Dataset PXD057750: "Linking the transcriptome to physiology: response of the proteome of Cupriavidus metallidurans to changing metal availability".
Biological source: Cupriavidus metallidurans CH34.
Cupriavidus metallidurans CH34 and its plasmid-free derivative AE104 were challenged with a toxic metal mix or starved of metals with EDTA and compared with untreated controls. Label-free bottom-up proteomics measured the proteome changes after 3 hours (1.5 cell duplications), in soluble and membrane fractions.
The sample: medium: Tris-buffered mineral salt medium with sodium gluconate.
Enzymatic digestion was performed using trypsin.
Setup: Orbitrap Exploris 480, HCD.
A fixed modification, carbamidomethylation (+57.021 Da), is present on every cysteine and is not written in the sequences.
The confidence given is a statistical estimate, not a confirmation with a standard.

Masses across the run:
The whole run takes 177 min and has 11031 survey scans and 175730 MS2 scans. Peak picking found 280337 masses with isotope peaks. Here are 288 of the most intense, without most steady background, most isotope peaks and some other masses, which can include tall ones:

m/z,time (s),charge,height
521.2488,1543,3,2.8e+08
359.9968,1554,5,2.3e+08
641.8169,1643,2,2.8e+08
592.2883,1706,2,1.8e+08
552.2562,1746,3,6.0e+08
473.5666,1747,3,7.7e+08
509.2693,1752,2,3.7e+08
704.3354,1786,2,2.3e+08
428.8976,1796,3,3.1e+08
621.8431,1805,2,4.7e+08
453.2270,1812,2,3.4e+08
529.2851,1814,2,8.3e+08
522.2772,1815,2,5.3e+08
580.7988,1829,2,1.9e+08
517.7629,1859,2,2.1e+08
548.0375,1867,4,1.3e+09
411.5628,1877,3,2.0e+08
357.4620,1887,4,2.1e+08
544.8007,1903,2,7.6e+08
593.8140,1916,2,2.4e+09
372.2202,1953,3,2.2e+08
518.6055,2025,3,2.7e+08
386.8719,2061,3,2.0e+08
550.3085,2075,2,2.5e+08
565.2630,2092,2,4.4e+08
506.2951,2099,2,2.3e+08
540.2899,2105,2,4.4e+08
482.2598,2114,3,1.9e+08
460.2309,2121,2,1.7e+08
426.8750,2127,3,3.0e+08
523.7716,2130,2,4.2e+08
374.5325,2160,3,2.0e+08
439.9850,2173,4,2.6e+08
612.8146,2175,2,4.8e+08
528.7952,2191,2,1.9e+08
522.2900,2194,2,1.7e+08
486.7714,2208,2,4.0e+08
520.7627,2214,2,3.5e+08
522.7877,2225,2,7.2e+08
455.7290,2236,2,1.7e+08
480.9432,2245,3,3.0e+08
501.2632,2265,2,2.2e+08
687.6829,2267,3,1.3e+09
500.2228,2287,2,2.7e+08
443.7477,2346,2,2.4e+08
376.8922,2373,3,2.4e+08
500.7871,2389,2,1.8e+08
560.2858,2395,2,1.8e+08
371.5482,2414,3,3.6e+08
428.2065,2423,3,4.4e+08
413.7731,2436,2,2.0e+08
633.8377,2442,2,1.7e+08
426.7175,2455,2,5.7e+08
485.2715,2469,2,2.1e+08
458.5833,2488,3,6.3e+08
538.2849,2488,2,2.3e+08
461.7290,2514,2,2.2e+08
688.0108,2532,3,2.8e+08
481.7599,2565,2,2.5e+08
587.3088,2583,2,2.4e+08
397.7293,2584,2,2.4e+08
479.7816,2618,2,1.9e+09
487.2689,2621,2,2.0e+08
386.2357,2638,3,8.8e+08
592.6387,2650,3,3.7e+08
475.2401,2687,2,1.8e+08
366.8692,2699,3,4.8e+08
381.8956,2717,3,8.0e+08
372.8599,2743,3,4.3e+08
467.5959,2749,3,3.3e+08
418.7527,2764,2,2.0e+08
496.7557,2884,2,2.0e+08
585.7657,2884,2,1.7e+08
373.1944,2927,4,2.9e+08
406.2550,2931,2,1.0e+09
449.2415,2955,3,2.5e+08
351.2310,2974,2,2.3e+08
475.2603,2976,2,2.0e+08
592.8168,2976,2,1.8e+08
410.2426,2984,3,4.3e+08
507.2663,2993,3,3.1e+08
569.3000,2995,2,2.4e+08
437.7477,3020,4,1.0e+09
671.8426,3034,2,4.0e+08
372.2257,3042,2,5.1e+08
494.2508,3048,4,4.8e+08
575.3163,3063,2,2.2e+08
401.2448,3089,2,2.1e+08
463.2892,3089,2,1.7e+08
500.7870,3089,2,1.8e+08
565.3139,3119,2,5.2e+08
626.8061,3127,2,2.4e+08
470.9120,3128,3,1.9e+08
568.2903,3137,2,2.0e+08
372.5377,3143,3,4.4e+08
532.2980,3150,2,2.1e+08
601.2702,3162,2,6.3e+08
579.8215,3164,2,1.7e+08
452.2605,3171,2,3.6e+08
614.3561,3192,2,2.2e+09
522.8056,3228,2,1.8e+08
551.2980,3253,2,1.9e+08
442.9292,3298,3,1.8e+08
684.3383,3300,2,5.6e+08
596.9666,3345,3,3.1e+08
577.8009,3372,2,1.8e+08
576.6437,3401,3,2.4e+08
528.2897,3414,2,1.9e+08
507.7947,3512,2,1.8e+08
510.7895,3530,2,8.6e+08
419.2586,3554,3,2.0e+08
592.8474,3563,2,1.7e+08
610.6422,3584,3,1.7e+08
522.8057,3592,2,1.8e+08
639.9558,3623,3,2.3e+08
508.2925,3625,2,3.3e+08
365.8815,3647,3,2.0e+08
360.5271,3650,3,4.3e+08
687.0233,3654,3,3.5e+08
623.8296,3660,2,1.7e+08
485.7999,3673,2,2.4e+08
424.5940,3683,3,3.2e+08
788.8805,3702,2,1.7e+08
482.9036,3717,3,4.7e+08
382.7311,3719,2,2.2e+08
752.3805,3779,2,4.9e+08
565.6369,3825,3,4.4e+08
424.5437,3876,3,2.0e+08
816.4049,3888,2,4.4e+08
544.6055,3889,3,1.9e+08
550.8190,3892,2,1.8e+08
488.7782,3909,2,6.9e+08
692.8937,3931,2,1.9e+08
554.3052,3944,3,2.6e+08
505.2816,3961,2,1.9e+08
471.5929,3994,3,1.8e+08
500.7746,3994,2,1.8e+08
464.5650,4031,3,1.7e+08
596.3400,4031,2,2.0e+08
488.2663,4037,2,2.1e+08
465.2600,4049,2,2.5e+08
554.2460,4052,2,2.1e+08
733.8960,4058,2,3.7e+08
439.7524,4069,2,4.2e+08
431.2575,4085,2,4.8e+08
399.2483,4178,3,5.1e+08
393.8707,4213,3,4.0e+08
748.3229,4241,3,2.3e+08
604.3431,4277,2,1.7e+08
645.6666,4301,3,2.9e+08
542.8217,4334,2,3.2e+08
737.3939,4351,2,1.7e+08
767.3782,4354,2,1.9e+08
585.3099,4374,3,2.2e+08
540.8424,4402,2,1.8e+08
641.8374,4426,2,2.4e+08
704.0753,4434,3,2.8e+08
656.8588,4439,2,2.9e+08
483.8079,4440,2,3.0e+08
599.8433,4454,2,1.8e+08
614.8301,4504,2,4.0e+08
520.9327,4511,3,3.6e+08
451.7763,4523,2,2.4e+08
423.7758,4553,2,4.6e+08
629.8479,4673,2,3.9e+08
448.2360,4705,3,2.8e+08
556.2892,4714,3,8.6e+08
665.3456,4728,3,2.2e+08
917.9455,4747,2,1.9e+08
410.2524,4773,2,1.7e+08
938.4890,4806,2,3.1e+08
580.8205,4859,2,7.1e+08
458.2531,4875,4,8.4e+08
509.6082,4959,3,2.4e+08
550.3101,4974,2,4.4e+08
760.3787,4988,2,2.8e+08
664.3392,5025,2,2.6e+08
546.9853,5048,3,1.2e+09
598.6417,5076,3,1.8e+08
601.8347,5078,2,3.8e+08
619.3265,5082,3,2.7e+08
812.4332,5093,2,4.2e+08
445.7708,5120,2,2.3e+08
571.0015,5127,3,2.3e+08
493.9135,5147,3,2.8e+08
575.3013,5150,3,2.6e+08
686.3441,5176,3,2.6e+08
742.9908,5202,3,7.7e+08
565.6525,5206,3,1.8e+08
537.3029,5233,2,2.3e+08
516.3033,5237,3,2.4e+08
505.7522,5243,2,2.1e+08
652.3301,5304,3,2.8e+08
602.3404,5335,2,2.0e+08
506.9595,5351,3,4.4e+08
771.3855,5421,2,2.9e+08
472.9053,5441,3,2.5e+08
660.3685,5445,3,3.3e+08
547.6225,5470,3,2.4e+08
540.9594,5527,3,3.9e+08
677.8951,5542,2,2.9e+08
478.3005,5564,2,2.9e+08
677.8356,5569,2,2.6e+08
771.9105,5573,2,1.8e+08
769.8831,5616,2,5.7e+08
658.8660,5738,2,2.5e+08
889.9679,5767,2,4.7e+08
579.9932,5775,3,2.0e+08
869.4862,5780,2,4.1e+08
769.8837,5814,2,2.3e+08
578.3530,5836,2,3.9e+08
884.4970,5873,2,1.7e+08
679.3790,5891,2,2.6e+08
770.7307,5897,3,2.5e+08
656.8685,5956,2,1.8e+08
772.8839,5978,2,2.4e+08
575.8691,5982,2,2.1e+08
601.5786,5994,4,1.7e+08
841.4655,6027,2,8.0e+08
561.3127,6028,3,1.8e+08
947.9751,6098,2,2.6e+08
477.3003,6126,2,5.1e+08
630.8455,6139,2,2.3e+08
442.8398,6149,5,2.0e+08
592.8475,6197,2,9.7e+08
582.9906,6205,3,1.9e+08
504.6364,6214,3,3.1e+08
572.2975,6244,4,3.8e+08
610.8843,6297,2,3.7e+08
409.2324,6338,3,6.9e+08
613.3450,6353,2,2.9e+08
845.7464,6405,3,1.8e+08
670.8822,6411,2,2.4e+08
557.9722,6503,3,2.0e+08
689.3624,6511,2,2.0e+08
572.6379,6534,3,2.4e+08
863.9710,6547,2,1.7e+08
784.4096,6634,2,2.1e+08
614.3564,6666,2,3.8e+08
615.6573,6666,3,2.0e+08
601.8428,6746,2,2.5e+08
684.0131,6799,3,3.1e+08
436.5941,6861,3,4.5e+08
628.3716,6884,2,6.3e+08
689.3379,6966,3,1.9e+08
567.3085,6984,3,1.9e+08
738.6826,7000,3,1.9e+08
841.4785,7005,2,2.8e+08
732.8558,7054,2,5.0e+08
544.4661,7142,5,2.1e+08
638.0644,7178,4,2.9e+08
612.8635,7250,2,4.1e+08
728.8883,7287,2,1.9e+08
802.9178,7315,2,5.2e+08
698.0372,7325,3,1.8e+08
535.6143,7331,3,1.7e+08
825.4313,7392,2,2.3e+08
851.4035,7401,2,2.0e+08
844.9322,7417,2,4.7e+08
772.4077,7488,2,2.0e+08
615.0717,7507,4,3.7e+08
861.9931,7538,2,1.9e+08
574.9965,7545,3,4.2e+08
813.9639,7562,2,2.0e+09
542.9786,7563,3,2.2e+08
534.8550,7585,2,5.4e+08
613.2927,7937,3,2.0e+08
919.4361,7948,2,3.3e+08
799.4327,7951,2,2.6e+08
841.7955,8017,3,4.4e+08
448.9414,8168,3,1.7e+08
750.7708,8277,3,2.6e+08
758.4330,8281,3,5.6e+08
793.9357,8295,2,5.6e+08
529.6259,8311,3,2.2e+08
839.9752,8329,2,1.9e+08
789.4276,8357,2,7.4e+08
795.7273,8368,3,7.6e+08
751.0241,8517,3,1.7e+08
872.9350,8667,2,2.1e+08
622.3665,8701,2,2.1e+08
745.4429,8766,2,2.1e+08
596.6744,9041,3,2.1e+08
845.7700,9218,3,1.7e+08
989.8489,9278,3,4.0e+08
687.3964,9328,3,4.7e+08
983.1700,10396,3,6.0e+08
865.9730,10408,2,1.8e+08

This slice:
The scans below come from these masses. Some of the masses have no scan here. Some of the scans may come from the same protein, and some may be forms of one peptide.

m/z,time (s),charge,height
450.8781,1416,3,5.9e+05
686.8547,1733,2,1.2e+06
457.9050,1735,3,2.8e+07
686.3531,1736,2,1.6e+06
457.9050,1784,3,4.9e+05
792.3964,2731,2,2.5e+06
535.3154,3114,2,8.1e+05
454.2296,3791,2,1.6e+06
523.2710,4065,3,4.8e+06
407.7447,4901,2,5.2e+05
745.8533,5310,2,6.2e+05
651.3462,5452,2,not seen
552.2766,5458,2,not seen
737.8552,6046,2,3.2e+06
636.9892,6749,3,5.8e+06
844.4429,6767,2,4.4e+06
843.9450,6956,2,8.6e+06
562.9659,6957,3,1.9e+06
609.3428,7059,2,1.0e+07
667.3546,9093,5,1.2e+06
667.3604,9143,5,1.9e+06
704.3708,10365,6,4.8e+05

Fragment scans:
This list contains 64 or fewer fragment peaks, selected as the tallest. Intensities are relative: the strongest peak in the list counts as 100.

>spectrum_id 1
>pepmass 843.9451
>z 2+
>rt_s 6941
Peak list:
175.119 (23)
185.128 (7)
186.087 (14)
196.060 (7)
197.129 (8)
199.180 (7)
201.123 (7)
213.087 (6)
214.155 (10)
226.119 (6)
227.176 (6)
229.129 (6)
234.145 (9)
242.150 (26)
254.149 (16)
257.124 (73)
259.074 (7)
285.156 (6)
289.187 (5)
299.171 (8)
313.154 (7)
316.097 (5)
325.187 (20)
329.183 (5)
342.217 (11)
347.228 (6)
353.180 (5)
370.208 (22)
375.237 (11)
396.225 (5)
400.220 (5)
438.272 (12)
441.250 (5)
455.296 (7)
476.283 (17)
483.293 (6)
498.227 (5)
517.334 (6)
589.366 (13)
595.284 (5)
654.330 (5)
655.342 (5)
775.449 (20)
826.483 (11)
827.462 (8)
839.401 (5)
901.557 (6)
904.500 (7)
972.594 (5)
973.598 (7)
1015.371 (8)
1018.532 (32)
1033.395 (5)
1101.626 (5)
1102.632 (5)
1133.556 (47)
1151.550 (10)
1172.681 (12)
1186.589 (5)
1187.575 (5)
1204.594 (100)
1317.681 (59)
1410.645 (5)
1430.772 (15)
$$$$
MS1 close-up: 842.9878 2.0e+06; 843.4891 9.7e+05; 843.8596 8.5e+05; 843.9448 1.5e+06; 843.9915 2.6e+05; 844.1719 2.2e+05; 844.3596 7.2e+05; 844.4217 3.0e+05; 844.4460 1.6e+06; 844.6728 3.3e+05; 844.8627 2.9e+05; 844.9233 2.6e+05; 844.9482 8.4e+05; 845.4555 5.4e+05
Explained peaks: 175.119 = y1, 375.237 = y3, 476.283 = y4, 589.366 = y5, 775.449 = y6, 1018.532 = y8, 1133.556 = y9, 1204.594 = y10, 1317.681 = y11, 1430.772 = y12, 257.124 = b3, 370.208 = b4, 483.293 = b5, 1186.589 = y10-H2O, 1187.575 = y10-NH3, 353.180 = b4-NH3, 229.129 = a3, 455.296 = a5, 185.128 = LA internal, 186.087 = GQ internal, 199.180 = LL-CO internal, 201.123 = SI internal, 214.155 = QL-CO internal, 227.176 = LL internal, 242.150 = QL internal, 299.171 = GQL internal
Top hit: AGQLLADNEWLTSIR
Estimated confidence: 99%
From: Cell division protein ZapD (zapD, Q1LIP2)

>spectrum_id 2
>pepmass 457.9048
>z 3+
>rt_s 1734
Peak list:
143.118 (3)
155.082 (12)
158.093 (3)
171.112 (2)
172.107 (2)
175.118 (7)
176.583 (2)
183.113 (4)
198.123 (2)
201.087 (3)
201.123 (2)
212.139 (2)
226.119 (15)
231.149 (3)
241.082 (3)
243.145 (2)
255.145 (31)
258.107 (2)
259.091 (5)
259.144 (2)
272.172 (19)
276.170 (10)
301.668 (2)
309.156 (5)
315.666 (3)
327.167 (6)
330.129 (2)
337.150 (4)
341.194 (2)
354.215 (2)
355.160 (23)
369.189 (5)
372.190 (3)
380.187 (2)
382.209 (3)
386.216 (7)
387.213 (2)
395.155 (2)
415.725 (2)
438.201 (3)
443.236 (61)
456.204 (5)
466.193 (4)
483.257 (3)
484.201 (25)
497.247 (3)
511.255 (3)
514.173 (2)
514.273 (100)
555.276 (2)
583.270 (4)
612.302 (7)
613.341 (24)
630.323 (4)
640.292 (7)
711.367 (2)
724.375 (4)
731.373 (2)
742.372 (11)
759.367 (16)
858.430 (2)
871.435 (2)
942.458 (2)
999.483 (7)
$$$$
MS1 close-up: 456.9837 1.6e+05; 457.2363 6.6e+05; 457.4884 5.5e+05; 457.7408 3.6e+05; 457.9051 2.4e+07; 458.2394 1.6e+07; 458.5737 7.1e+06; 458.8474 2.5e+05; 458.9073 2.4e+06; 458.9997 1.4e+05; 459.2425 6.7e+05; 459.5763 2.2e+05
Explained peaks: 175.118 = y1, 272.172 = y2, 386.216 = y3, 443.236 = y4, 514.273 = y5, 613.341 = y6, 871.435 = y8, 942.458 = y9, 999.483 = y10, 276.170 = b2, 630.323 = b6, 315.666 = b6++, 759.367 = b7, 380.187 = b7++, 858.430 = b8, 158.093 = y1-NH3, 255.145 = y2-NH3, 369.189 = y3-NH3, 497.247 = y5-NH3, 724.375 = y7-H2O, 259.144 = b2-NH3, 731.373 = a7, 143.118 = VA-CO internal, 155.082 = PG internal, 171.112 = VA internal, 201.087 = AE internal, 226.119 = PGA internal, 241.082 = EE-H2O internal, 258.107 = GAE internal, 259.091 = EE internal, 330.129 = AEE internal, 354.215 = KPGA internal, 355.160 = PGAE internal, 484.201 = PGAEE internal, 583.270 = PGAEEV internal
Top hit: FKPGAEEVAGNPR
Estimated confidence: 99%
From: Ribosomal RNA small subunit methyltransferase H (rsmH, Q1LIL8)

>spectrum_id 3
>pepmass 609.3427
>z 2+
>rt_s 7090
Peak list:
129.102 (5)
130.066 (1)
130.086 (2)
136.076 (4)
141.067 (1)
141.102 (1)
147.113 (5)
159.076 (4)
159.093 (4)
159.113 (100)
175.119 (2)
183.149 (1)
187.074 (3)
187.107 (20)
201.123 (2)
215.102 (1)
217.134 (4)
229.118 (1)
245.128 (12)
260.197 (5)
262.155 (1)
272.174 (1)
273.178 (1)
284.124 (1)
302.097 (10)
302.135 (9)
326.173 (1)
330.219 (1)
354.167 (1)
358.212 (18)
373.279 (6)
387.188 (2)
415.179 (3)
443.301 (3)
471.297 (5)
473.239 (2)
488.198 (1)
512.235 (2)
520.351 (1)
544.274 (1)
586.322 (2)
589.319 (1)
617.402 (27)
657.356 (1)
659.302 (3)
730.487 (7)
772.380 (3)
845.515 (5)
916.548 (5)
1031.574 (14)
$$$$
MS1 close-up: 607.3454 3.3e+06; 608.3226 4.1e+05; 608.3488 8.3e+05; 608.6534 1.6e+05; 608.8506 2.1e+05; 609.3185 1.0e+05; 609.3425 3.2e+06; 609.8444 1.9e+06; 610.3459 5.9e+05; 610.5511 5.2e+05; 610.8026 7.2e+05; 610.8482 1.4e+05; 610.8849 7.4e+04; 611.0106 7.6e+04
Explained peaks: 147.113 = y1, 260.197 = y2, 373.279 = y3, 520.351 = y4, 617.402 = y5, 730.487 = y6, 845.515 = y7, 916.548 = y8, 1031.574 = y9, 187.107 = b2, 302.135 = b3, 488.198 = b5, 129.102 = y1-H2O, 130.086 = y1-NH3, 284.124 = b3-H2O, 159.113 = a2, 201.123 = DI-CO internal, 215.102 = VD internal, 217.134 = PF-CO internal, 229.118 = DI internal, 245.128 = PF internal, 302.097 = DAD internal, 326.173 = DIP internal, 358.212 = IPF internal, 415.179 = DADI internal, 471.297 = IPFL internal, 473.239 = DIPF internal
Top hit: SVDADIPFLLK
Estimated confidence: 99%
From: Cell division protein ZapD (zapD, Q1LIP2)

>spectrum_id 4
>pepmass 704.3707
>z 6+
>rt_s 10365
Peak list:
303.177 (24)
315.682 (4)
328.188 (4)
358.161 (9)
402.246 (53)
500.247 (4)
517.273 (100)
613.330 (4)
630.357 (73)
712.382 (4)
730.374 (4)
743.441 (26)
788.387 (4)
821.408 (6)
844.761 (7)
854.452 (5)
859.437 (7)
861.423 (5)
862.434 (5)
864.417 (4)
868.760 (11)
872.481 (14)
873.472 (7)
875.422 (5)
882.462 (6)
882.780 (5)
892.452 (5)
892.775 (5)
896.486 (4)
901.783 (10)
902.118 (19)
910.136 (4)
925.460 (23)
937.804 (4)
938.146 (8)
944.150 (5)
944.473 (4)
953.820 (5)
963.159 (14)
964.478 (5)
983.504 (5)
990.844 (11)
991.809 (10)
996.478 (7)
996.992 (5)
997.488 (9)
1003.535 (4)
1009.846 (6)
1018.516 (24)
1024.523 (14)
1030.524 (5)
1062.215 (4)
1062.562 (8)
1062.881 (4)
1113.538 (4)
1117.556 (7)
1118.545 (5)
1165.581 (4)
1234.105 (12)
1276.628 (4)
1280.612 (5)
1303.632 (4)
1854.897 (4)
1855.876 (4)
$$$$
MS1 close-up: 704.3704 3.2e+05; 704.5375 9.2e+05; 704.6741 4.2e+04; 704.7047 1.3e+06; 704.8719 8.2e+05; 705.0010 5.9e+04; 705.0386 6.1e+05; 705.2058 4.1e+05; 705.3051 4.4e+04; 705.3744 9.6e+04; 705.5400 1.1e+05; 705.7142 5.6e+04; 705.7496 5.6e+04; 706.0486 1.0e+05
Explained peaks: 303.177 = y3, 402.246 = y4, 517.273 = y5, 630.357 = y6, 315.682 = y6++, 743.441 = y7, 872.481 = y8, 358.161 = b3, 1117.556 = b9, 1280.612 = b10, 1854.897 = b15, 996.478 = b16++, 1165.581 = b19++, 1234.105 = b20++, 868.760 = b21+++, 901.783 = b22+++, 925.460 = b23+++, 963.159 = b24+++, 1030.524 = b26+++, 500.247 = y5-NH3, 613.330 = y6-NH3, 328.188 = IDV internal, 902.118 = b22+++ M+1
Top hit: LEDLFDRLDYFLGQEHPLQHHVAITTIFEIIDVAGR
Estimated confidence: 99%
From: Cell division protein ZapD (zapD, Q1LIP2)

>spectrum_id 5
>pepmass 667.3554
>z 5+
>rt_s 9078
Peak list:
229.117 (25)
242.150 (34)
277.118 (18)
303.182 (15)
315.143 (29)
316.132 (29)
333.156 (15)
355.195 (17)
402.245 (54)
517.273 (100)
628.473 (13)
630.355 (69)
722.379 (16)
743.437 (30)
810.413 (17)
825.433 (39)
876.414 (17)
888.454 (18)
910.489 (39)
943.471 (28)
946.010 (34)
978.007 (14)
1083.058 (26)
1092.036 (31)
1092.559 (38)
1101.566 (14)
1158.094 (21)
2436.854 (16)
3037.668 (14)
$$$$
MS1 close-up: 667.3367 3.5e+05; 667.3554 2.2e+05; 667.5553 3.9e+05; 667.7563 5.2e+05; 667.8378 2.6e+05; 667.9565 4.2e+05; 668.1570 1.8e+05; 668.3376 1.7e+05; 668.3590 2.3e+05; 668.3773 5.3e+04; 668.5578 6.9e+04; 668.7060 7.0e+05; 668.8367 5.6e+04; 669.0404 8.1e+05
Relative to scan 4, the neutral mass is about 888.44 Da lighter. The peaks in common include that scan's y3, y4, y5, y6 and y7. Shifted by that mass: that scan's b9 to 229.117 (b2 here).
Explained peaks: 303.182 = y3, 402.245 = y4, 517.273 = y5, 630.355 = y6, 743.437 = y7, 229.117 = b2, 943.471 = b16++, 1092.559 = b19-NH3++, 242.150 = LQ internal, 277.118 = FE internal
Top hit: LDYFLGQEHPLQHHVAITTIFEIIDVAGR
Estimated confidence: 90%
From: Cell division protein ZapD (zapD, Q1LIP2)

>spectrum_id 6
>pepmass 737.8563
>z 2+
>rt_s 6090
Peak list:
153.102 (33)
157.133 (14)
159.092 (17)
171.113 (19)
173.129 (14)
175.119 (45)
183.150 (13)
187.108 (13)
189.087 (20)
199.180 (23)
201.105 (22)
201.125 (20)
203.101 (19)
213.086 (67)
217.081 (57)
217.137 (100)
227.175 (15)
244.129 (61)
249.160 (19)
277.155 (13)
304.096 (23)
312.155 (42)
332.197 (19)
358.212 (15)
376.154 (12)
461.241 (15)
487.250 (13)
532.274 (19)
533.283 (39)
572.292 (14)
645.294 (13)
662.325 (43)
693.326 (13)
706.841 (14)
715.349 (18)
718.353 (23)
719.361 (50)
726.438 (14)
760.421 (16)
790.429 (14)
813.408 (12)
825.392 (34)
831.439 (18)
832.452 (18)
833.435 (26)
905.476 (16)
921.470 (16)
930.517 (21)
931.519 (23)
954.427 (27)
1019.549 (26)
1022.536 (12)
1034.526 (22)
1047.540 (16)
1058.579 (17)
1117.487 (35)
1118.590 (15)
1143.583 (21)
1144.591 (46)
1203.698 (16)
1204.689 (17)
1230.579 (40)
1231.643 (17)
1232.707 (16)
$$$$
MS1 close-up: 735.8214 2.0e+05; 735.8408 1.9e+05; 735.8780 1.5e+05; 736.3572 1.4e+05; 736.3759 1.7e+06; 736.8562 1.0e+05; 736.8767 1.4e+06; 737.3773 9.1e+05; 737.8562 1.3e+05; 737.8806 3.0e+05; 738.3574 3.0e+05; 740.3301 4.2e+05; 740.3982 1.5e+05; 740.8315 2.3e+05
Explained peaks: 175.119 = y1, 662.325 = y5, 825.392 = y6, 954.427 = y7, 1117.487 = y8, 1230.579 = y9, 358.212 = b3, 645.294 = y5-NH3, 217.137 = a2
Top hit: MILYEYPFNER
Estimated confidence: 99%
From: Cell division protein ZapD (zapD, Q1LIP2)

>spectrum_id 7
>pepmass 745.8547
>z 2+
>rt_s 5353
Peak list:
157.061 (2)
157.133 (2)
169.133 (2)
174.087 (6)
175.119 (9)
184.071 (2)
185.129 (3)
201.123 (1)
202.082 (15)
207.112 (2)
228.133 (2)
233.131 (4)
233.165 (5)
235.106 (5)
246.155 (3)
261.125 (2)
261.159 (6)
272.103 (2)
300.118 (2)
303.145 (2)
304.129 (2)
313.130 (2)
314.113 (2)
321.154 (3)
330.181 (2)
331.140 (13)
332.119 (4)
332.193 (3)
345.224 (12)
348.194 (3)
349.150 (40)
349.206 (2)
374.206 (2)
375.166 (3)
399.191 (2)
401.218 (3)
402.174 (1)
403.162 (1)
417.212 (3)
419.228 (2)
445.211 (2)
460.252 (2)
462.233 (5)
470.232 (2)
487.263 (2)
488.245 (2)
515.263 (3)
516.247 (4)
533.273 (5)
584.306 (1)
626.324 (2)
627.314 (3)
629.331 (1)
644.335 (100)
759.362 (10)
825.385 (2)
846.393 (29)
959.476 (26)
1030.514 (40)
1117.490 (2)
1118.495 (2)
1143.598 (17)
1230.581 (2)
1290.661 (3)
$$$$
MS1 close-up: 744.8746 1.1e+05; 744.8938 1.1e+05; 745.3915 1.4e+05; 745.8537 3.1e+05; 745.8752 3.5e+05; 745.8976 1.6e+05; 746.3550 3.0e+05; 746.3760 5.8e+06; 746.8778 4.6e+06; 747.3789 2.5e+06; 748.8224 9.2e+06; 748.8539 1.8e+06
Relative to scan 6, the neutral mass is about 16.00 Da heavier. Recurring here: scan 6's y1, y6, y8 and y9. Moved by the same mass: that scan's b3 to 374.206.
Explained peaks: 175.119 = y1, 825.385 = y6, 1117.490 = y8, 1230.581 = y9, 261.125 = b2, 374.206 = b3, 233.131 = a2, 1118.495 = y8 M+1
Top hit: M[Oxidation]ILYEYPFNER
Estimated confidence: 85%
From: Cell division protein ZapD (zapD, Q1LIP2)

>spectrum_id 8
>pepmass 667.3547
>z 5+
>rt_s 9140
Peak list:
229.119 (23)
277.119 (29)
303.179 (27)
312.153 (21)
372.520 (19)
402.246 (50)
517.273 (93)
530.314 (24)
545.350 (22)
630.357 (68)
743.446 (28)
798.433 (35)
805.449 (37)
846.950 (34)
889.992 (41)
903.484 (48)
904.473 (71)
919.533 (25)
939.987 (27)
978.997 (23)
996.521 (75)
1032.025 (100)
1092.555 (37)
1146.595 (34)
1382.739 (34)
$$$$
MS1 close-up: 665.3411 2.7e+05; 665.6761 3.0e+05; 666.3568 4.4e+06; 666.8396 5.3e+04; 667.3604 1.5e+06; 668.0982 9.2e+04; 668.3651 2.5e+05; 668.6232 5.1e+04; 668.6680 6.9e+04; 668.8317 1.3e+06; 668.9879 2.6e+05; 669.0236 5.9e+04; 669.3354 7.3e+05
Same precursor as scan 5. The peaks in common include scan 5's b2, y3, y4, y5, y6 and y7.
Explained peaks: 303.179 = y3, 402.246 = y4, 517.273 = y5, 630.357 = y6, 743.446 = y7, 229.119 = b2, 1092.555 = b19-NH3++
Top hit: LDYFLGQEHPLQHHVAITTIFEIIDVAGR
Estimated confidence: 60%
From: Cell division protein ZapD (zapD, Q1LIP2), if the peptide is right

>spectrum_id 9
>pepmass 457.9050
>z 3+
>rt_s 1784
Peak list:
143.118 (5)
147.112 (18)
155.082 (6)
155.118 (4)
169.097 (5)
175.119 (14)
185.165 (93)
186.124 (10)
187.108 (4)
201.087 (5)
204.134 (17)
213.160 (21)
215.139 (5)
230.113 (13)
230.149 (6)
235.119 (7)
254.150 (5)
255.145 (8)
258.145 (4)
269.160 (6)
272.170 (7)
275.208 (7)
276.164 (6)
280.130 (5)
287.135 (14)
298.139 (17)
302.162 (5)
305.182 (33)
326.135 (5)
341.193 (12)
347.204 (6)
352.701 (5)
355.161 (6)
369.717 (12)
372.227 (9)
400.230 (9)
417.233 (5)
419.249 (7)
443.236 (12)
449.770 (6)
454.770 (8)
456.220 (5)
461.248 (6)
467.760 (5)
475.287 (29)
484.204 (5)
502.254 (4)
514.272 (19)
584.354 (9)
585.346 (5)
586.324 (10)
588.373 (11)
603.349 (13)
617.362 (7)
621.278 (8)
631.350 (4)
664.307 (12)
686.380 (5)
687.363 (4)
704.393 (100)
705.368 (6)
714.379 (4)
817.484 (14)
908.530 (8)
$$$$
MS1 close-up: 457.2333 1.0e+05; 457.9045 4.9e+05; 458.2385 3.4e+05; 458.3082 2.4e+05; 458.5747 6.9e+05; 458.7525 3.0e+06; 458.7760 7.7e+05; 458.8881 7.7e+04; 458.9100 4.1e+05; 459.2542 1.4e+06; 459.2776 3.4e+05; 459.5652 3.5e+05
The same precursor as scan 2. The peaks in common include that scan's y1, y2, y4 and y5.
Explained peaks: 175.119 = y1, 272.170 = y2, 443.236 = y4, 514.272 = y5, 255.145 = y2-NH3
Top hit: FKPGAEEVAGNPR
Estimated confidence: 90%
From: Ribosomal RNA small subunit methyltransferase H (rsmH, Q1LIL8)
Further peaks fit a co-eluting peptide: VITQGITGK/2 at m/z 458.78, with 147.112 = y1, 204.134 = y2, 213.160 = b2, 305.182 = y3, 475.287 = y5, 603.349 = y6, 704.393 = y7

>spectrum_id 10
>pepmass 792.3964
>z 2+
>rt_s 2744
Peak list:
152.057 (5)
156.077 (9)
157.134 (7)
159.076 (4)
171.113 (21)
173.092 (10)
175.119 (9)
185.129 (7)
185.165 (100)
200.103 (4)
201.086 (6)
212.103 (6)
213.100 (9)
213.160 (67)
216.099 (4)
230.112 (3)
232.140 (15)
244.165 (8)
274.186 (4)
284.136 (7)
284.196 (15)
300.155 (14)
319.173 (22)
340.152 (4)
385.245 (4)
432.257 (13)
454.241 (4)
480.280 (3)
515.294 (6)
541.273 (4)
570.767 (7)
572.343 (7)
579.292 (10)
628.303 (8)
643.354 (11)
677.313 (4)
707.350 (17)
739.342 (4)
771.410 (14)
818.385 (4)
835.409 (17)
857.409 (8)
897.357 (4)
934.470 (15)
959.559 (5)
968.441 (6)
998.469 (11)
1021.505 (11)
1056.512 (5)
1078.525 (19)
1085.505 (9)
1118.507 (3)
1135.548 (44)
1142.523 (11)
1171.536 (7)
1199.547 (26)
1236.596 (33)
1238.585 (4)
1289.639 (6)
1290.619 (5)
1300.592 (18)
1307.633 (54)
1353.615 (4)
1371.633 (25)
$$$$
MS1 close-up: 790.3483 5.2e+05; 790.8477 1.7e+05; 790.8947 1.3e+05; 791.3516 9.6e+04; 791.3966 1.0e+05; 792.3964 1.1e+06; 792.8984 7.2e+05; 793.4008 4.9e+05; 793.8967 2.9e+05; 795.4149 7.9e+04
Explained peaks: 175.119 = y1, 232.140 = y2, 319.173 = y3, 432.257 = y4, 579.292 = y5, 707.350 = y6, 835.409 = y7, 998.469 = y8, 1085.505 = y9, 1142.523 = y10, 1199.547 = y11, 1300.592 = y12, 1371.633 = y13, 213.160 = b2, 284.196 = b3, 385.245 = b4, 515.294 = y5-CH4SO, 643.354 = y6-CH4SO, 771.410 = y7-CH4SO, 818.385 = y7-NH3, 934.470 = y8-CH4SO, 1021.505 = y9-CH4SO, 1078.525 = y10-CH4SO, 1135.548 = y11-CH4SO, 1236.596 = y12-CH4SO, 1307.633 = y13-CH4SO, 1353.615 = y13-H2O, 677.313 = y13-H2O++, 185.165 = a2, 157.134 = IA-CO internal, 159.076 = TG internal, 173.092 = AT internal, 185.129 = IA internal, 212.103 = ATG-H2O internal, 216.099 = TGG internal, 230.112 = ATG internal
Top hit: VIATGGSYQQM[Oxidation]LSGR
Estimated confidence: 99%
From: Cell division protein ZapD (zapD, Q1LIP2)

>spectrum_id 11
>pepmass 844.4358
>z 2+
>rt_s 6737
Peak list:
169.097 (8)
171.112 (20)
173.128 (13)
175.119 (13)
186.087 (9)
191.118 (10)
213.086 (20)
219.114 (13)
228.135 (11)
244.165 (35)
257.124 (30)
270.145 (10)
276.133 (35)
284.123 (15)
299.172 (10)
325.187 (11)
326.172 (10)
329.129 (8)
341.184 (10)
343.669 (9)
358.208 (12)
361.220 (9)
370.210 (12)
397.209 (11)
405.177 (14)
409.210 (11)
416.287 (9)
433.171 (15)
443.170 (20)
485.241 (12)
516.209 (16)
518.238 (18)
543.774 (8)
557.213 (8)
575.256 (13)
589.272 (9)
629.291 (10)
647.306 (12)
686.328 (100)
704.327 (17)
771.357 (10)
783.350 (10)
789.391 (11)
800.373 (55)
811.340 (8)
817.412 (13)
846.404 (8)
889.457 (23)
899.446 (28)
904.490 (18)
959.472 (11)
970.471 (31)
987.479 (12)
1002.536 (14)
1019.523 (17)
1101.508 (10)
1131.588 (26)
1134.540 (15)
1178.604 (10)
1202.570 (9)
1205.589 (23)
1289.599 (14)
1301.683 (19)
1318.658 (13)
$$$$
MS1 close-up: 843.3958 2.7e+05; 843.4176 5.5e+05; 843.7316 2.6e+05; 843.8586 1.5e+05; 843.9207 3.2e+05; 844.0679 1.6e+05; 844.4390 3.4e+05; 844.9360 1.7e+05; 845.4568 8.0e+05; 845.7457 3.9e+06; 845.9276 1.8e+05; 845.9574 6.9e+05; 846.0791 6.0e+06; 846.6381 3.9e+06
Relative to scan 1, this peptide measures about 0.98 Da heavier. Shared peaks include that scan's b3, b4 and y1. Shifted by that mass: scan 1's y8 to 1019.523, y9 to 1134.540, y10 to 1205.589, y11 to 1318.658.
Explained peaks: 175.119 = y1, 904.490 = y7, 1019.523 = y8, 1134.540 = y9, 1205.589 = y10, 1318.658 = y11, 257.124 = b3, 370.210 = b4, 358.208 = y3-NH3
Top hit: AGQLLADN[Deamidated]EWLTSIR
Estimated confidence: 90%
From: Cell division protein ZapD (zapD, Q1LIP2)

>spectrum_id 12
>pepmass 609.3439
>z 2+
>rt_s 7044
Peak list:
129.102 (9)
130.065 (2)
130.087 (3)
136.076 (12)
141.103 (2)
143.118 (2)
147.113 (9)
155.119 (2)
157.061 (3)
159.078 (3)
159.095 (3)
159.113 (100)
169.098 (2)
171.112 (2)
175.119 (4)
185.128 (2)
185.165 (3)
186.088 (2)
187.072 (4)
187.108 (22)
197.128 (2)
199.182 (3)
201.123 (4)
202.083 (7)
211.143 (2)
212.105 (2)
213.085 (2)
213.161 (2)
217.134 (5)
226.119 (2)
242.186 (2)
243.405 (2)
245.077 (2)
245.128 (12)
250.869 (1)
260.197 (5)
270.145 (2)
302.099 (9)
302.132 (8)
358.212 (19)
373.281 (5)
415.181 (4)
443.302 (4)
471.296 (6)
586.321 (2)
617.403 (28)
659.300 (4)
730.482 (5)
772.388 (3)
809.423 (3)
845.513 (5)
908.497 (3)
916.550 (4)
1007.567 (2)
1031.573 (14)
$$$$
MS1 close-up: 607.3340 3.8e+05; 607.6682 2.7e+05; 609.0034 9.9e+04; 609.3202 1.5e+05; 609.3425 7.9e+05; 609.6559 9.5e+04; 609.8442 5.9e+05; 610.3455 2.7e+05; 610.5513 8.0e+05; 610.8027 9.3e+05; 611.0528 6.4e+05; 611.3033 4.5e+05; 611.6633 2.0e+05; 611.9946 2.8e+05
Same precursor as scan 3. Shared peaks include that scan's y1, y2, y3, y5, y6, y7, y8 and y9.
Explained peaks: 147.113 = y1, 260.197 = y2, 373.281 = y3, 617.403 = y5, 730.482 = y6, 845.513 = y7, 916.550 = y8, 1031.573 = y9, 187.108 = b2, 302.132 = b3, 129.102 = y1-H2O, 130.087 = y1-NH3, 242.186 = y2-H2O, 169.098 = b2-H2O, 159.113 = a2, 159.078 = DA-CO internal, 187.072 = DA internal, 211.143 = IP internal, 217.134 = PF-CO internal, 245.128 = PF internal, 302.099 = DAD internal, 358.212 = IPF internal, 415.181 = DADI internal, 471.296 = IPFL internal
Top hit: SVDADIPFLLK
Estimated confidence: 99%
From: Cell division protein ZapD (zapD, Q1LIP2)

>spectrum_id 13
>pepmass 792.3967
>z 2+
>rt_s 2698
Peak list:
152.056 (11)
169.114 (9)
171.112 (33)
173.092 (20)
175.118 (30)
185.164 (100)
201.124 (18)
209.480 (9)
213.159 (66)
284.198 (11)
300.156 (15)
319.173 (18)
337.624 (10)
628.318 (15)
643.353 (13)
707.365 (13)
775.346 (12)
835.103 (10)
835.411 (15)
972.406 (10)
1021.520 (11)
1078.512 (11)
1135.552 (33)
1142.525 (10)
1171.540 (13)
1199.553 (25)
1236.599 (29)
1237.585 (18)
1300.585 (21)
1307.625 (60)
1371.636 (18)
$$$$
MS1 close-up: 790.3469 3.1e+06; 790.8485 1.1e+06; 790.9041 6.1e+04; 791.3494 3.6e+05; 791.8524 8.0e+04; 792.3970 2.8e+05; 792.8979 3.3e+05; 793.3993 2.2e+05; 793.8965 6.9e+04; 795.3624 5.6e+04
The same precursor as scan 10. Recurring here: that scan's b3, y1, y3, y7, y10, y11, y12 and y13.
Explained peaks: 175.118 = y1, 319.173 = y3, 835.411 = y7, 1142.525 = y10, 1199.553 = y11, 1300.585 = y12, 1371.636 = y13, 213.159 = b2, 284.198 = b3, 643.353 = y6-CH4SO, 1135.552 = y11-CH4SO, 1236.599 = y12-CH4SO, 185.164 = a2, 173.092 = AT internal, 201.124 = LS internal
Top hit: VIATGGSYQQM[Oxidation]LSGR
Estimated confidence: 99%
From: Cell division protein ZapD (zapD, Q1LIP2)

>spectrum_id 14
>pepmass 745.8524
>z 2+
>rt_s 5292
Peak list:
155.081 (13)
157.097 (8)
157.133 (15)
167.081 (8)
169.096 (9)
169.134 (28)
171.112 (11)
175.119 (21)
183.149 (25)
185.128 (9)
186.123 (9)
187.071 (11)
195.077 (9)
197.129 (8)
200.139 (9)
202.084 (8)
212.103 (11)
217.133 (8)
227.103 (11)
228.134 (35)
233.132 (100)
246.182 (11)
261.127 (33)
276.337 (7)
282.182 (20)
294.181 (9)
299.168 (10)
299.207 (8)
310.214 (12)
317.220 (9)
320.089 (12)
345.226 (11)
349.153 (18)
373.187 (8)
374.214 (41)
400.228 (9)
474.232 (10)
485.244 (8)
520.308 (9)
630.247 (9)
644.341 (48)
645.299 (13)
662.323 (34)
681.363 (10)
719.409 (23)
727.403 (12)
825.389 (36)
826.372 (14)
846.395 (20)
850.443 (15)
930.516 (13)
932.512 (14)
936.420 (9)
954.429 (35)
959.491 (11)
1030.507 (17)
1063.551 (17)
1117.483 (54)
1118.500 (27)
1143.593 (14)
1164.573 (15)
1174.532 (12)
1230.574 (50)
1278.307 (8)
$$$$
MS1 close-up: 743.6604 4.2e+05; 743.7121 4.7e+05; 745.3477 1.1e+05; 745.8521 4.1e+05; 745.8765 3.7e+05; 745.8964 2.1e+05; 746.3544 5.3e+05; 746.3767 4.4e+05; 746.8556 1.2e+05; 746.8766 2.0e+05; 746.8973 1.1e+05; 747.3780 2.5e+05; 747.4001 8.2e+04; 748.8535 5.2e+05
The same precursor as scan 7. The peaks in common include scan 7's b2, b3, y1, y6, y8 and y9.
Explained peaks: 175.119 = y1, 662.323 = y5, 825.389 = y6, 954.429 = y7, 1117.483 = y8, 1230.574 = y9, 261.127 = b2, 374.214 = b3, 645.299 = y5-NH3, 936.420 = y7-H2O, 197.129 = b2-CH4SO, 310.214 = b3-CH4SO, 233.132 = a2
Top hit: M[Oxidation]ILYEYPFNER
Estimated confidence: 99%
From: Cell division protein ZapD (zapD, Q1LIP2)

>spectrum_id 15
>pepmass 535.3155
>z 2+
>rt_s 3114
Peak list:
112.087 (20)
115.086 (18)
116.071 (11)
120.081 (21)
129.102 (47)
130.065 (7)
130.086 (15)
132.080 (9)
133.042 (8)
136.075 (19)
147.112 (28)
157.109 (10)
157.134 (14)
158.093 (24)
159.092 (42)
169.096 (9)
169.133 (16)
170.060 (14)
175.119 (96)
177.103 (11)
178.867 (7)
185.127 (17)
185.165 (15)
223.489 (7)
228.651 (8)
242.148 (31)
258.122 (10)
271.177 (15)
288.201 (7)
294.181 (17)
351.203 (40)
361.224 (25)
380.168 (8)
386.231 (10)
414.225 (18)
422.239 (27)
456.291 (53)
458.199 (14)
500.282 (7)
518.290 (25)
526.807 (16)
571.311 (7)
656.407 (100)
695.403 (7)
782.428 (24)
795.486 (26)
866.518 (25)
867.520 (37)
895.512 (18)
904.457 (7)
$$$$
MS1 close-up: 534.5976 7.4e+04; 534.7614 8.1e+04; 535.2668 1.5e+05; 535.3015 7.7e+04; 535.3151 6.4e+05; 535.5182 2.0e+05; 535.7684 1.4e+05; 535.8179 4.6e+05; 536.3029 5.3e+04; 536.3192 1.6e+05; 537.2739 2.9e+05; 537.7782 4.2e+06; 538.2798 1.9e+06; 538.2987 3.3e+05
Explained peaks: 175.119 = y1, 288.201 = y2, 656.407 = y6, 258.122 = b2, 414.225 = b3, 695.403 = b6, 782.428 = b7, 895.512 = b8, 157.109 = y1-H2O, 158.093 = y1-NH3, 271.177 = y2-NH3, 795.486 = y7-NH3, 866.518 = y8-NH3, 386.231 = a3, 867.520 = a8, 526.807 = prec-NH3++, 157.134 = LA-CO internal, 185.127 = LA internal, 112.087 = imm(R-NH3), 159.092 = imm(W)
Top hit: WARPLASLR
Estimated confidence: 75%
From: Cell division protein ZapD (zapD, Q1LIP2), if the peptide is right

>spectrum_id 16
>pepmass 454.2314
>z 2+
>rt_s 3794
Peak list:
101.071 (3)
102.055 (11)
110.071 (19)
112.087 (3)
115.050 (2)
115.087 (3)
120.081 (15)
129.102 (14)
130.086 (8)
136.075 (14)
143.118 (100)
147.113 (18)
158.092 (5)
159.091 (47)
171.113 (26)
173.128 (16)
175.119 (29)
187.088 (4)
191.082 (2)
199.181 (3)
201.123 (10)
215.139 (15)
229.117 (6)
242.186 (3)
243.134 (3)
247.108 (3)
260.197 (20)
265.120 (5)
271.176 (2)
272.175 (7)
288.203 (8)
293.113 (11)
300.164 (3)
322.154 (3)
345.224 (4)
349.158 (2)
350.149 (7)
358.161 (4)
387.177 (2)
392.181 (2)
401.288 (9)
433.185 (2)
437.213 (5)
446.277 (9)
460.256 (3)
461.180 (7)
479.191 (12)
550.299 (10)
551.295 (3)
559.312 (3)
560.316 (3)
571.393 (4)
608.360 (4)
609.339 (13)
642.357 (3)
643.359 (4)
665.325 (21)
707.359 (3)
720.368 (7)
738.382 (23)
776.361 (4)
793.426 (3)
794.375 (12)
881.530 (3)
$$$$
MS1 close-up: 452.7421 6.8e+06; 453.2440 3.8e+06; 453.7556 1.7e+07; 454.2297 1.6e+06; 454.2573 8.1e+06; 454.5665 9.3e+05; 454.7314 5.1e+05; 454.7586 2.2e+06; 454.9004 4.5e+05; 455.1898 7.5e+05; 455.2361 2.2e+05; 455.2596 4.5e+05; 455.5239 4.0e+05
Explained peaks: 175.119 = y1, 437.213 = y3, 550.299 = y4, 665.325 = y5, 794.375 = y6, 243.134 = b2, 358.161 = b3, 158.092 = y1-NH3, 776.361 = y6-H2O, 215.139 = a2, 102.055 = imm(E), 112.087 = imm(R-NH3), 120.081 = imm(F)
Top hit: LEDLFDR
Estimated confidence: 98%
From: Cell division protein ZapD (zapD, Q1LIP2)

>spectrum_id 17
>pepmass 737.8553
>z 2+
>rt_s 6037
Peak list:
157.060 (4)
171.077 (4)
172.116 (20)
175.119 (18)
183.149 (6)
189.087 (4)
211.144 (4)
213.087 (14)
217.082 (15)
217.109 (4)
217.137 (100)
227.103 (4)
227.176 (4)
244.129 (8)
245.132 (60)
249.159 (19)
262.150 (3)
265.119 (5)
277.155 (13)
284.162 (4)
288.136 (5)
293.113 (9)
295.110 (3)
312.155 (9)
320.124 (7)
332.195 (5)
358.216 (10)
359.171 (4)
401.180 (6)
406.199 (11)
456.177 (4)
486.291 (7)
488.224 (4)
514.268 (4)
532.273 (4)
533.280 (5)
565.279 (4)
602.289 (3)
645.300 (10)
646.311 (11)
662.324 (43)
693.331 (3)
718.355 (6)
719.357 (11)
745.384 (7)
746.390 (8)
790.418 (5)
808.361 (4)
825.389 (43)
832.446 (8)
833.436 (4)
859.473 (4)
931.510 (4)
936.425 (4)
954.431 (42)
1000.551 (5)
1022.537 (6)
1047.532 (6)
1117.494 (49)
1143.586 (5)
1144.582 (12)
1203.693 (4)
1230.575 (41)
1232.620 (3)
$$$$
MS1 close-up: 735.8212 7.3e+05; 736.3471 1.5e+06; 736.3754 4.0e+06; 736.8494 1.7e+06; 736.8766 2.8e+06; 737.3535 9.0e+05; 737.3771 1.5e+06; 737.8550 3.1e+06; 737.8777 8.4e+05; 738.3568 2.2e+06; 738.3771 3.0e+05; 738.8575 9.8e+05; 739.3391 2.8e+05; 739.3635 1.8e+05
The same precursor as scan 6. The peaks in common include scan 6's b3, y1, y5, y6, y7, y8 and y9.
Explained peaks: 175.119 = y1, 662.324 = y5, 825.389 = y6, 954.431 = y7, 1117.494 = y8, 1230.575 = y9, 245.132 = b2, 358.216 = b3, 401.180 = y3-NH3, 645.300 = y5-NH3, 808.361 = y6-NH3, 936.425 = y7-H2O, 217.137 = a2, 227.176 = IL internal, 249.159 = LY-CO internal, 265.119 = YE-CO internal, 277.155 = LY internal, 293.113 = YE internal, 359.171 = PFN internal, 406.199 = LYE internal, 456.177 = YEY internal
Top hit: MILYEYPFNER
Estimated confidence: 99%
From: Cell division protein ZapD (zapD, Q1LIP2)

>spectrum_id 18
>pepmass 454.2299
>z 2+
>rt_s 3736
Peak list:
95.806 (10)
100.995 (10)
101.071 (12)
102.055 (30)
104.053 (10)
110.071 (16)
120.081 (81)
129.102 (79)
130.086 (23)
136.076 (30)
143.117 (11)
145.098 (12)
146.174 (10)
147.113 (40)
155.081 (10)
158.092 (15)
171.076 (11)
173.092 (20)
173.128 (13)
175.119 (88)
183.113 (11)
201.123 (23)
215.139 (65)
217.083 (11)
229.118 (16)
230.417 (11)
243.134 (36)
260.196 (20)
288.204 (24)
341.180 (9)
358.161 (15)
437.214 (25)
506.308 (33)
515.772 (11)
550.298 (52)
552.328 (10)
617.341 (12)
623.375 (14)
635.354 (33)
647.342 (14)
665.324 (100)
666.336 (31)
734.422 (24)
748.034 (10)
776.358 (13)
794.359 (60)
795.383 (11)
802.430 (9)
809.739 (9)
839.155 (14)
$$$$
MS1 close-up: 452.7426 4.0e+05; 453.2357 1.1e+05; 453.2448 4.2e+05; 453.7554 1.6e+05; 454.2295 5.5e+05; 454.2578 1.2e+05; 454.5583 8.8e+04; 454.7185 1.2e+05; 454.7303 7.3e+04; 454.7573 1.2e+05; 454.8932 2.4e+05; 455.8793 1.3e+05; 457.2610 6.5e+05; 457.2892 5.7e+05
The same precursor as scan 16. Shared peaks include scan 16's b2, b3, y1, y3, y4 and y5.
Explained peaks: 175.119 = y1, 437.214 = y3, 550.298 = y4, 665.324 = y5, 243.134 = b2, 358.161 = b3, 158.092 = y1-NH3, 776.358 = y6-H2O, 215.139 = a2, 201.123 = DL-CO internal, 229.118 = DL internal, 102.055 = imm(E), 120.081 = imm(F)
Top hit: LEDLFDR
Estimated confidence: 98%
From: Cell division protein ZapD (zapD, Q1LIP2)

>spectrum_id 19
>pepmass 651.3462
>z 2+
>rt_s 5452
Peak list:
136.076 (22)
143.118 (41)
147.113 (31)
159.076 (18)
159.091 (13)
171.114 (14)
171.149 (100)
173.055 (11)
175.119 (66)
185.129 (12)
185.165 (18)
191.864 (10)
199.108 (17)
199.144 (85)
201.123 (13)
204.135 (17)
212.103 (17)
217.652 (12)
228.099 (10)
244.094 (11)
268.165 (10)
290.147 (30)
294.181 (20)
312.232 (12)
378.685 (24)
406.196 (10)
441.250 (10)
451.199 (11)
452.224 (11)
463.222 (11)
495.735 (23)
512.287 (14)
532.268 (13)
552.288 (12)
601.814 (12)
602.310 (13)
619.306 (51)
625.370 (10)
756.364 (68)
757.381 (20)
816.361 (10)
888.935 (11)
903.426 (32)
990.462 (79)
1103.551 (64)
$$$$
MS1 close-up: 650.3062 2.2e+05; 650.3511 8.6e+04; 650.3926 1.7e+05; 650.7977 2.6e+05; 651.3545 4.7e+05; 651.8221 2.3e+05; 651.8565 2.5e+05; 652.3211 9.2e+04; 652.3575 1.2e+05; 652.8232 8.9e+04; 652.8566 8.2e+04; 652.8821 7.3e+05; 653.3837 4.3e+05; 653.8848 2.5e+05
Explained peaks: 175.119 = y1, 290.147 = y2, 532.268 = y4, 619.306 = y5, 756.364 = y6, 378.685 = y6++, 903.426 = y7, 452.224 = y7++, 990.462 = y8, 495.735 = y8++, 1103.551 = y9, 552.288 = y9++, 601.814 = y10++, 199.144 = b2, 312.232 = b3, 171.149 = a2, 201.123 = IS internal, 602.310 = y10++ M+1
Top hit: VVISFHSLEDR
Estimated confidence: 99%
From: Ribosomal RNA small subunit methyltransferase H (rsmH, Q1LIL8)

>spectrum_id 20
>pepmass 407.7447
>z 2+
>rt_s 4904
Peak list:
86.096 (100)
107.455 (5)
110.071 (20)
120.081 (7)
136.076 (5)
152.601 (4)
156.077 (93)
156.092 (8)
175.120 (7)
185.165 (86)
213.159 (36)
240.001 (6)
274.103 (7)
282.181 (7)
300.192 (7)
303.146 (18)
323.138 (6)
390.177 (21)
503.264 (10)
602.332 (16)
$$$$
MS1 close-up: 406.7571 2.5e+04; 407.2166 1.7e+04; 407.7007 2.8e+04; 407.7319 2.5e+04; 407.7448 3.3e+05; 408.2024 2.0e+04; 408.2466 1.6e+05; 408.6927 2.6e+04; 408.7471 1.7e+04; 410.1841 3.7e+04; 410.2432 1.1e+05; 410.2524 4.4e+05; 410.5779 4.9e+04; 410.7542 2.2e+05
Explained peaks: 156.077 = y1, 303.146 = y2, 390.177 = y3, 503.264 = y4, 602.332 = y5, 213.159 = b2, 185.165 = a2, 282.181 = VIS-H2O internal, 300.192 = VIS internal, 86.096 = imm(L/I), 110.071 = imm(H), 120.081 = imm(F)
Top hit: LVVISFH
Estimated confidence: 99%
From: Ribosomal RNA small subunit methyltransferase H (rsmH, Q1LIL8)

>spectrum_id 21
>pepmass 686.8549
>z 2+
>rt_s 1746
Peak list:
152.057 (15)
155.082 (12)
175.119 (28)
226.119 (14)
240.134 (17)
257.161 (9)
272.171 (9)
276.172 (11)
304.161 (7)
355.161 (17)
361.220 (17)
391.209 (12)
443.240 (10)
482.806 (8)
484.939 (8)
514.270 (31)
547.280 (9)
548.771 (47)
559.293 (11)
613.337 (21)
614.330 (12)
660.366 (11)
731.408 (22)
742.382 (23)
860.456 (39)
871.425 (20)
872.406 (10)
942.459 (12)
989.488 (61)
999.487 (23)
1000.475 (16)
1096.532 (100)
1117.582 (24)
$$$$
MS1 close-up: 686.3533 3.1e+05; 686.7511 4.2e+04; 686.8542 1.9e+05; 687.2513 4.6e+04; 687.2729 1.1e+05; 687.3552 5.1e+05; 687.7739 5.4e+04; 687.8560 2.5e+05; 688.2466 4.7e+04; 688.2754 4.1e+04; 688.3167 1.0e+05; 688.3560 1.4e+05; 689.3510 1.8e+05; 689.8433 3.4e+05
Explained peaks: 175.119 = y1, 272.171 = y2, 443.240 = y4, 514.270 = y5, 613.337 = y6, 742.382 = y7, 871.425 = y8, 942.459 = y9, 999.487 = y10, 1096.532 = y11, 548.771 = y11++, 276.172 = b2, 155.082 = PG internal, 226.119 = PGA internal, 355.161 = PGAE internal
Top hit: FKPGAEEVAGNPR via the M+1 peak
Estimated confidence: 99%
From: Ribosomal RNA small subunit methyltransferase H (rsmH, Q1LIL8)

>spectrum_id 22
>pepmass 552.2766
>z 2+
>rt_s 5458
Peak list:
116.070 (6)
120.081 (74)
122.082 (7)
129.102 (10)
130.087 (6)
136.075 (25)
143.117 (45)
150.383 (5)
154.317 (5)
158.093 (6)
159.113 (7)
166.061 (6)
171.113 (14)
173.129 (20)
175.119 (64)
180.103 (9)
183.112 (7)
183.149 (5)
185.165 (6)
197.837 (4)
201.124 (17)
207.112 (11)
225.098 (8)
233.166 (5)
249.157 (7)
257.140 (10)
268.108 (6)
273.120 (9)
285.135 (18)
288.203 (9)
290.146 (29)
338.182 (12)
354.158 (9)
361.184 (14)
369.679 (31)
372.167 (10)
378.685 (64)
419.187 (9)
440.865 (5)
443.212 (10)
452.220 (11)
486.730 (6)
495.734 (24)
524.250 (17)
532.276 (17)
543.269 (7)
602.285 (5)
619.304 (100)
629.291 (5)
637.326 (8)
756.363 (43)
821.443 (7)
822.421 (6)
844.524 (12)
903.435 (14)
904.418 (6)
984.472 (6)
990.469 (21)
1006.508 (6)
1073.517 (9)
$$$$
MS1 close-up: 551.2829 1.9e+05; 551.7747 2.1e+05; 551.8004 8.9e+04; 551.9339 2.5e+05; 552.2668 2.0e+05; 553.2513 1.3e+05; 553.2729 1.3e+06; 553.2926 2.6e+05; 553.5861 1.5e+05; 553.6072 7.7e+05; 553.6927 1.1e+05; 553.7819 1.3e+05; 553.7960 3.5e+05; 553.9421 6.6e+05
Relative to scan 19, the neutral mass is about 198.14 Da lighter. Shared peaks include that scan's y4, y5, y6, y6++, y7, y7++, y8 and y8++.
Explained peaks: 175.119 = y1, 290.146 = y2, 419.187 = y3, 532.276 = y4, 619.304 = y5, 756.363 = y6, 378.685 = y6++, 903.435 = y7, 452.220 = y7++, 990.469 = y8, 495.734 = y8++, 201.124 = b2, 158.093 = y1-NH3, 273.120 = y2-NH3, 602.285 = y5-NH3, 369.679 = y6-H2O++, 443.212 = y7-H2O++, 486.730 = y8-H2O++, 183.112 = b2-H2O, 173.129 = a2, 543.269 = prec-H2O++, 225.098 = HS internal, 257.140 = FH-CO internal, 285.135 = FH internal, 338.182 = HSL internal, 354.158 = SFH-H2O internal, 372.167 = SFH internal, 120.081 = imm(F)
Top hit: ISFHSLEDR
Estimated confidence: 99%
From: Ribosomal RNA small subunit methyltransferase H (rsmH, Q1LIL8)

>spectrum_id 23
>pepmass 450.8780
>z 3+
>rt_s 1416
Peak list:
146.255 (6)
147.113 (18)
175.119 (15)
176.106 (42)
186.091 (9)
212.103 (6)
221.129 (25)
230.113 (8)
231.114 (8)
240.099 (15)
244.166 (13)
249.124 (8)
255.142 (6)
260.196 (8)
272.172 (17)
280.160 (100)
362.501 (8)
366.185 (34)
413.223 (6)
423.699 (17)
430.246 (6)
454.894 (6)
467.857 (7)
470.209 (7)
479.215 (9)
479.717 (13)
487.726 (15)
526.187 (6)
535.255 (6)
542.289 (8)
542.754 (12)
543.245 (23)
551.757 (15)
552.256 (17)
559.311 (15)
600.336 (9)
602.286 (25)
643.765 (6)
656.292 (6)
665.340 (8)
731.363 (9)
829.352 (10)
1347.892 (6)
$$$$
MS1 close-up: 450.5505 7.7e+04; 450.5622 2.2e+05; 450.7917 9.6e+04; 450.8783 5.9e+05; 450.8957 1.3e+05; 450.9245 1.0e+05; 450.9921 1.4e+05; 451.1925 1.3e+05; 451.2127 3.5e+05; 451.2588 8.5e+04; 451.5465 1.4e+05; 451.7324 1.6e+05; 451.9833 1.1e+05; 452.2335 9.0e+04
Explained peaks: 175.119 = y1, 272.172 = y2, 559.311 = y4, 280.160 = y4++, 731.363 = y6, 366.185 = y6++, 423.699 = y7++, 487.726 = y8++, 551.757 = y9++, 602.286 = y10++, 249.124 = b2, 255.142 = y2-NH3, 542.289 = y4-NH3, 829.352 = y7-NH3, 479.215 = y8-NH3++, 542.754 = y9-H2O++, 543.245 = y9-NH3++, 231.114 = b2-H2O, 221.129 = a2, 212.103 = TQ-H2O internal, 230.113 = TQ internal, 552.256 = y9++ M+1
Top hit: FTQQDGDMRPR
Estimated confidence: 99%
From: Cell division protein ZapD (zapD, Q1LIP2)

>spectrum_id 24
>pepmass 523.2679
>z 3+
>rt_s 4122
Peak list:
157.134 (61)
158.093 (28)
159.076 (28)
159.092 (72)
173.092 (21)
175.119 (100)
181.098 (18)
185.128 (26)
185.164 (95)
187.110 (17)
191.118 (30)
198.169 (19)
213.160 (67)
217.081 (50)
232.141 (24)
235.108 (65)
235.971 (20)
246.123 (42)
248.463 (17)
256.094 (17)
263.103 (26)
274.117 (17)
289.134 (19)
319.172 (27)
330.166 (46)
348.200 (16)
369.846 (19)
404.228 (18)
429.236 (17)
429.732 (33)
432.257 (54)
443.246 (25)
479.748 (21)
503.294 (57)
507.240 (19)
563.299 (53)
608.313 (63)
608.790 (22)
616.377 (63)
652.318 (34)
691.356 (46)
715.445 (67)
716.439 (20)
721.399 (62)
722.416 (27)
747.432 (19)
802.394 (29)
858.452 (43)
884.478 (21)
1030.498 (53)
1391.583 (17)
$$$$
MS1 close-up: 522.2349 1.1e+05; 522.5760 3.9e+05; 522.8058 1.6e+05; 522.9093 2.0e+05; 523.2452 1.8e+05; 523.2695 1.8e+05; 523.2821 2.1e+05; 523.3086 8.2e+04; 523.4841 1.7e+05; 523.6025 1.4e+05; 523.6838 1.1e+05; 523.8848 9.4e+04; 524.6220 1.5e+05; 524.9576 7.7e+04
Compared with scan 10, the neutral mass is about 16.00 Da lighter. The peaks in common include scan 10's b2, y1, y2, y3 and y4. Shifted by that mass: that scan's y5 to 563.299, y6 to 691.356.
Explained peaks: 175.119 = y1, 232.141 = y2, 319.172 = y3, 432.257 = y4, 563.299 = y5, 691.356 = y6, 213.160 = b2, 158.093 = y1-NH3, 802.394 = y7-NH3, 185.164 = a2
Top hit: VIATGGSYQQMLSGR
Estimated confidence: 99%
From: Cell division protein ZapD (zapD, Q1LIP2)

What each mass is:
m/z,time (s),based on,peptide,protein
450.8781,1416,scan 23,FTQQDGDMRPR,zapD
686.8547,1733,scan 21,FKPGAEEVAGNPR via the M+1 peak,rsmH
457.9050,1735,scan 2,FKPGAEEVAGNPR,rsmH
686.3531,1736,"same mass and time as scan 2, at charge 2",FKPGAEEVAGNPR,rsmH
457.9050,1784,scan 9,FKPGAEEVAGNPR,rsmH
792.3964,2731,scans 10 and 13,VIATGGSYQQM[Oxidation]LSGR,zapD
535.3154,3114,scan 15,WARPLASLR (uncertain),"zapD, if the peptide is right"
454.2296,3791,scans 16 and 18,LEDLFDR,zapD
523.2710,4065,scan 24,VIATGGSYQQMLSGR,zapD
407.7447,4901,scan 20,LVVISFH,rsmH
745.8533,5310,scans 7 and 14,M[Oxidation]ILYEYPFNER,zapD
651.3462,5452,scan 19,VVISFHSLEDR,rsmH
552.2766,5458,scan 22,ISFHSLEDR,rsmH
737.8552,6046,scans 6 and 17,MILYEYPFNER,zapD
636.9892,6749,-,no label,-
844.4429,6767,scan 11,AGQLLADN[Deamidated]EWLTSIR,zapD
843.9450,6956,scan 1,AGQLLADNEWLTSIR,zapD
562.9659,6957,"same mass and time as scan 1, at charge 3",AGQLLADNEWLTSIR,zapD
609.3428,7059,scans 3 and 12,SVDADIPFLLK,zapD
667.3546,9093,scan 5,LDYFLGQEHPLQHHVAITTIFEIIDVAGR,zapD
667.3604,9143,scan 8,LDYFLGQEHPLQHHVAITTIFEIIDVAGR (uncertain),"zapD, if the peptide is right"
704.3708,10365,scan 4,LEDLFDRLDYFLGQEHPLQHHVAITTIFEIIDVAGR,zapD

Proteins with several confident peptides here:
- Scans 1, 3, 4, 5, 6, 7, 10, 11, 12, 13, 14, 16, 17, 18, 23 and 24: 8 peptides of Cell division protein ZapD (zapD, Q1LIP2). These scans cover residues 1-11, 18-53, 106-120, 182-196 and 227-248 of its 252 residues. Scans 8 and 15 may belong here too.
- Scans 2, 9, 19, 20, 21 and 22: 4 peptides of Ribosomal RNA small subunit methyltransferase H (rsmH, Q1LIL8). These scans cover residues 244-255 and 296-308 of its 325 residues.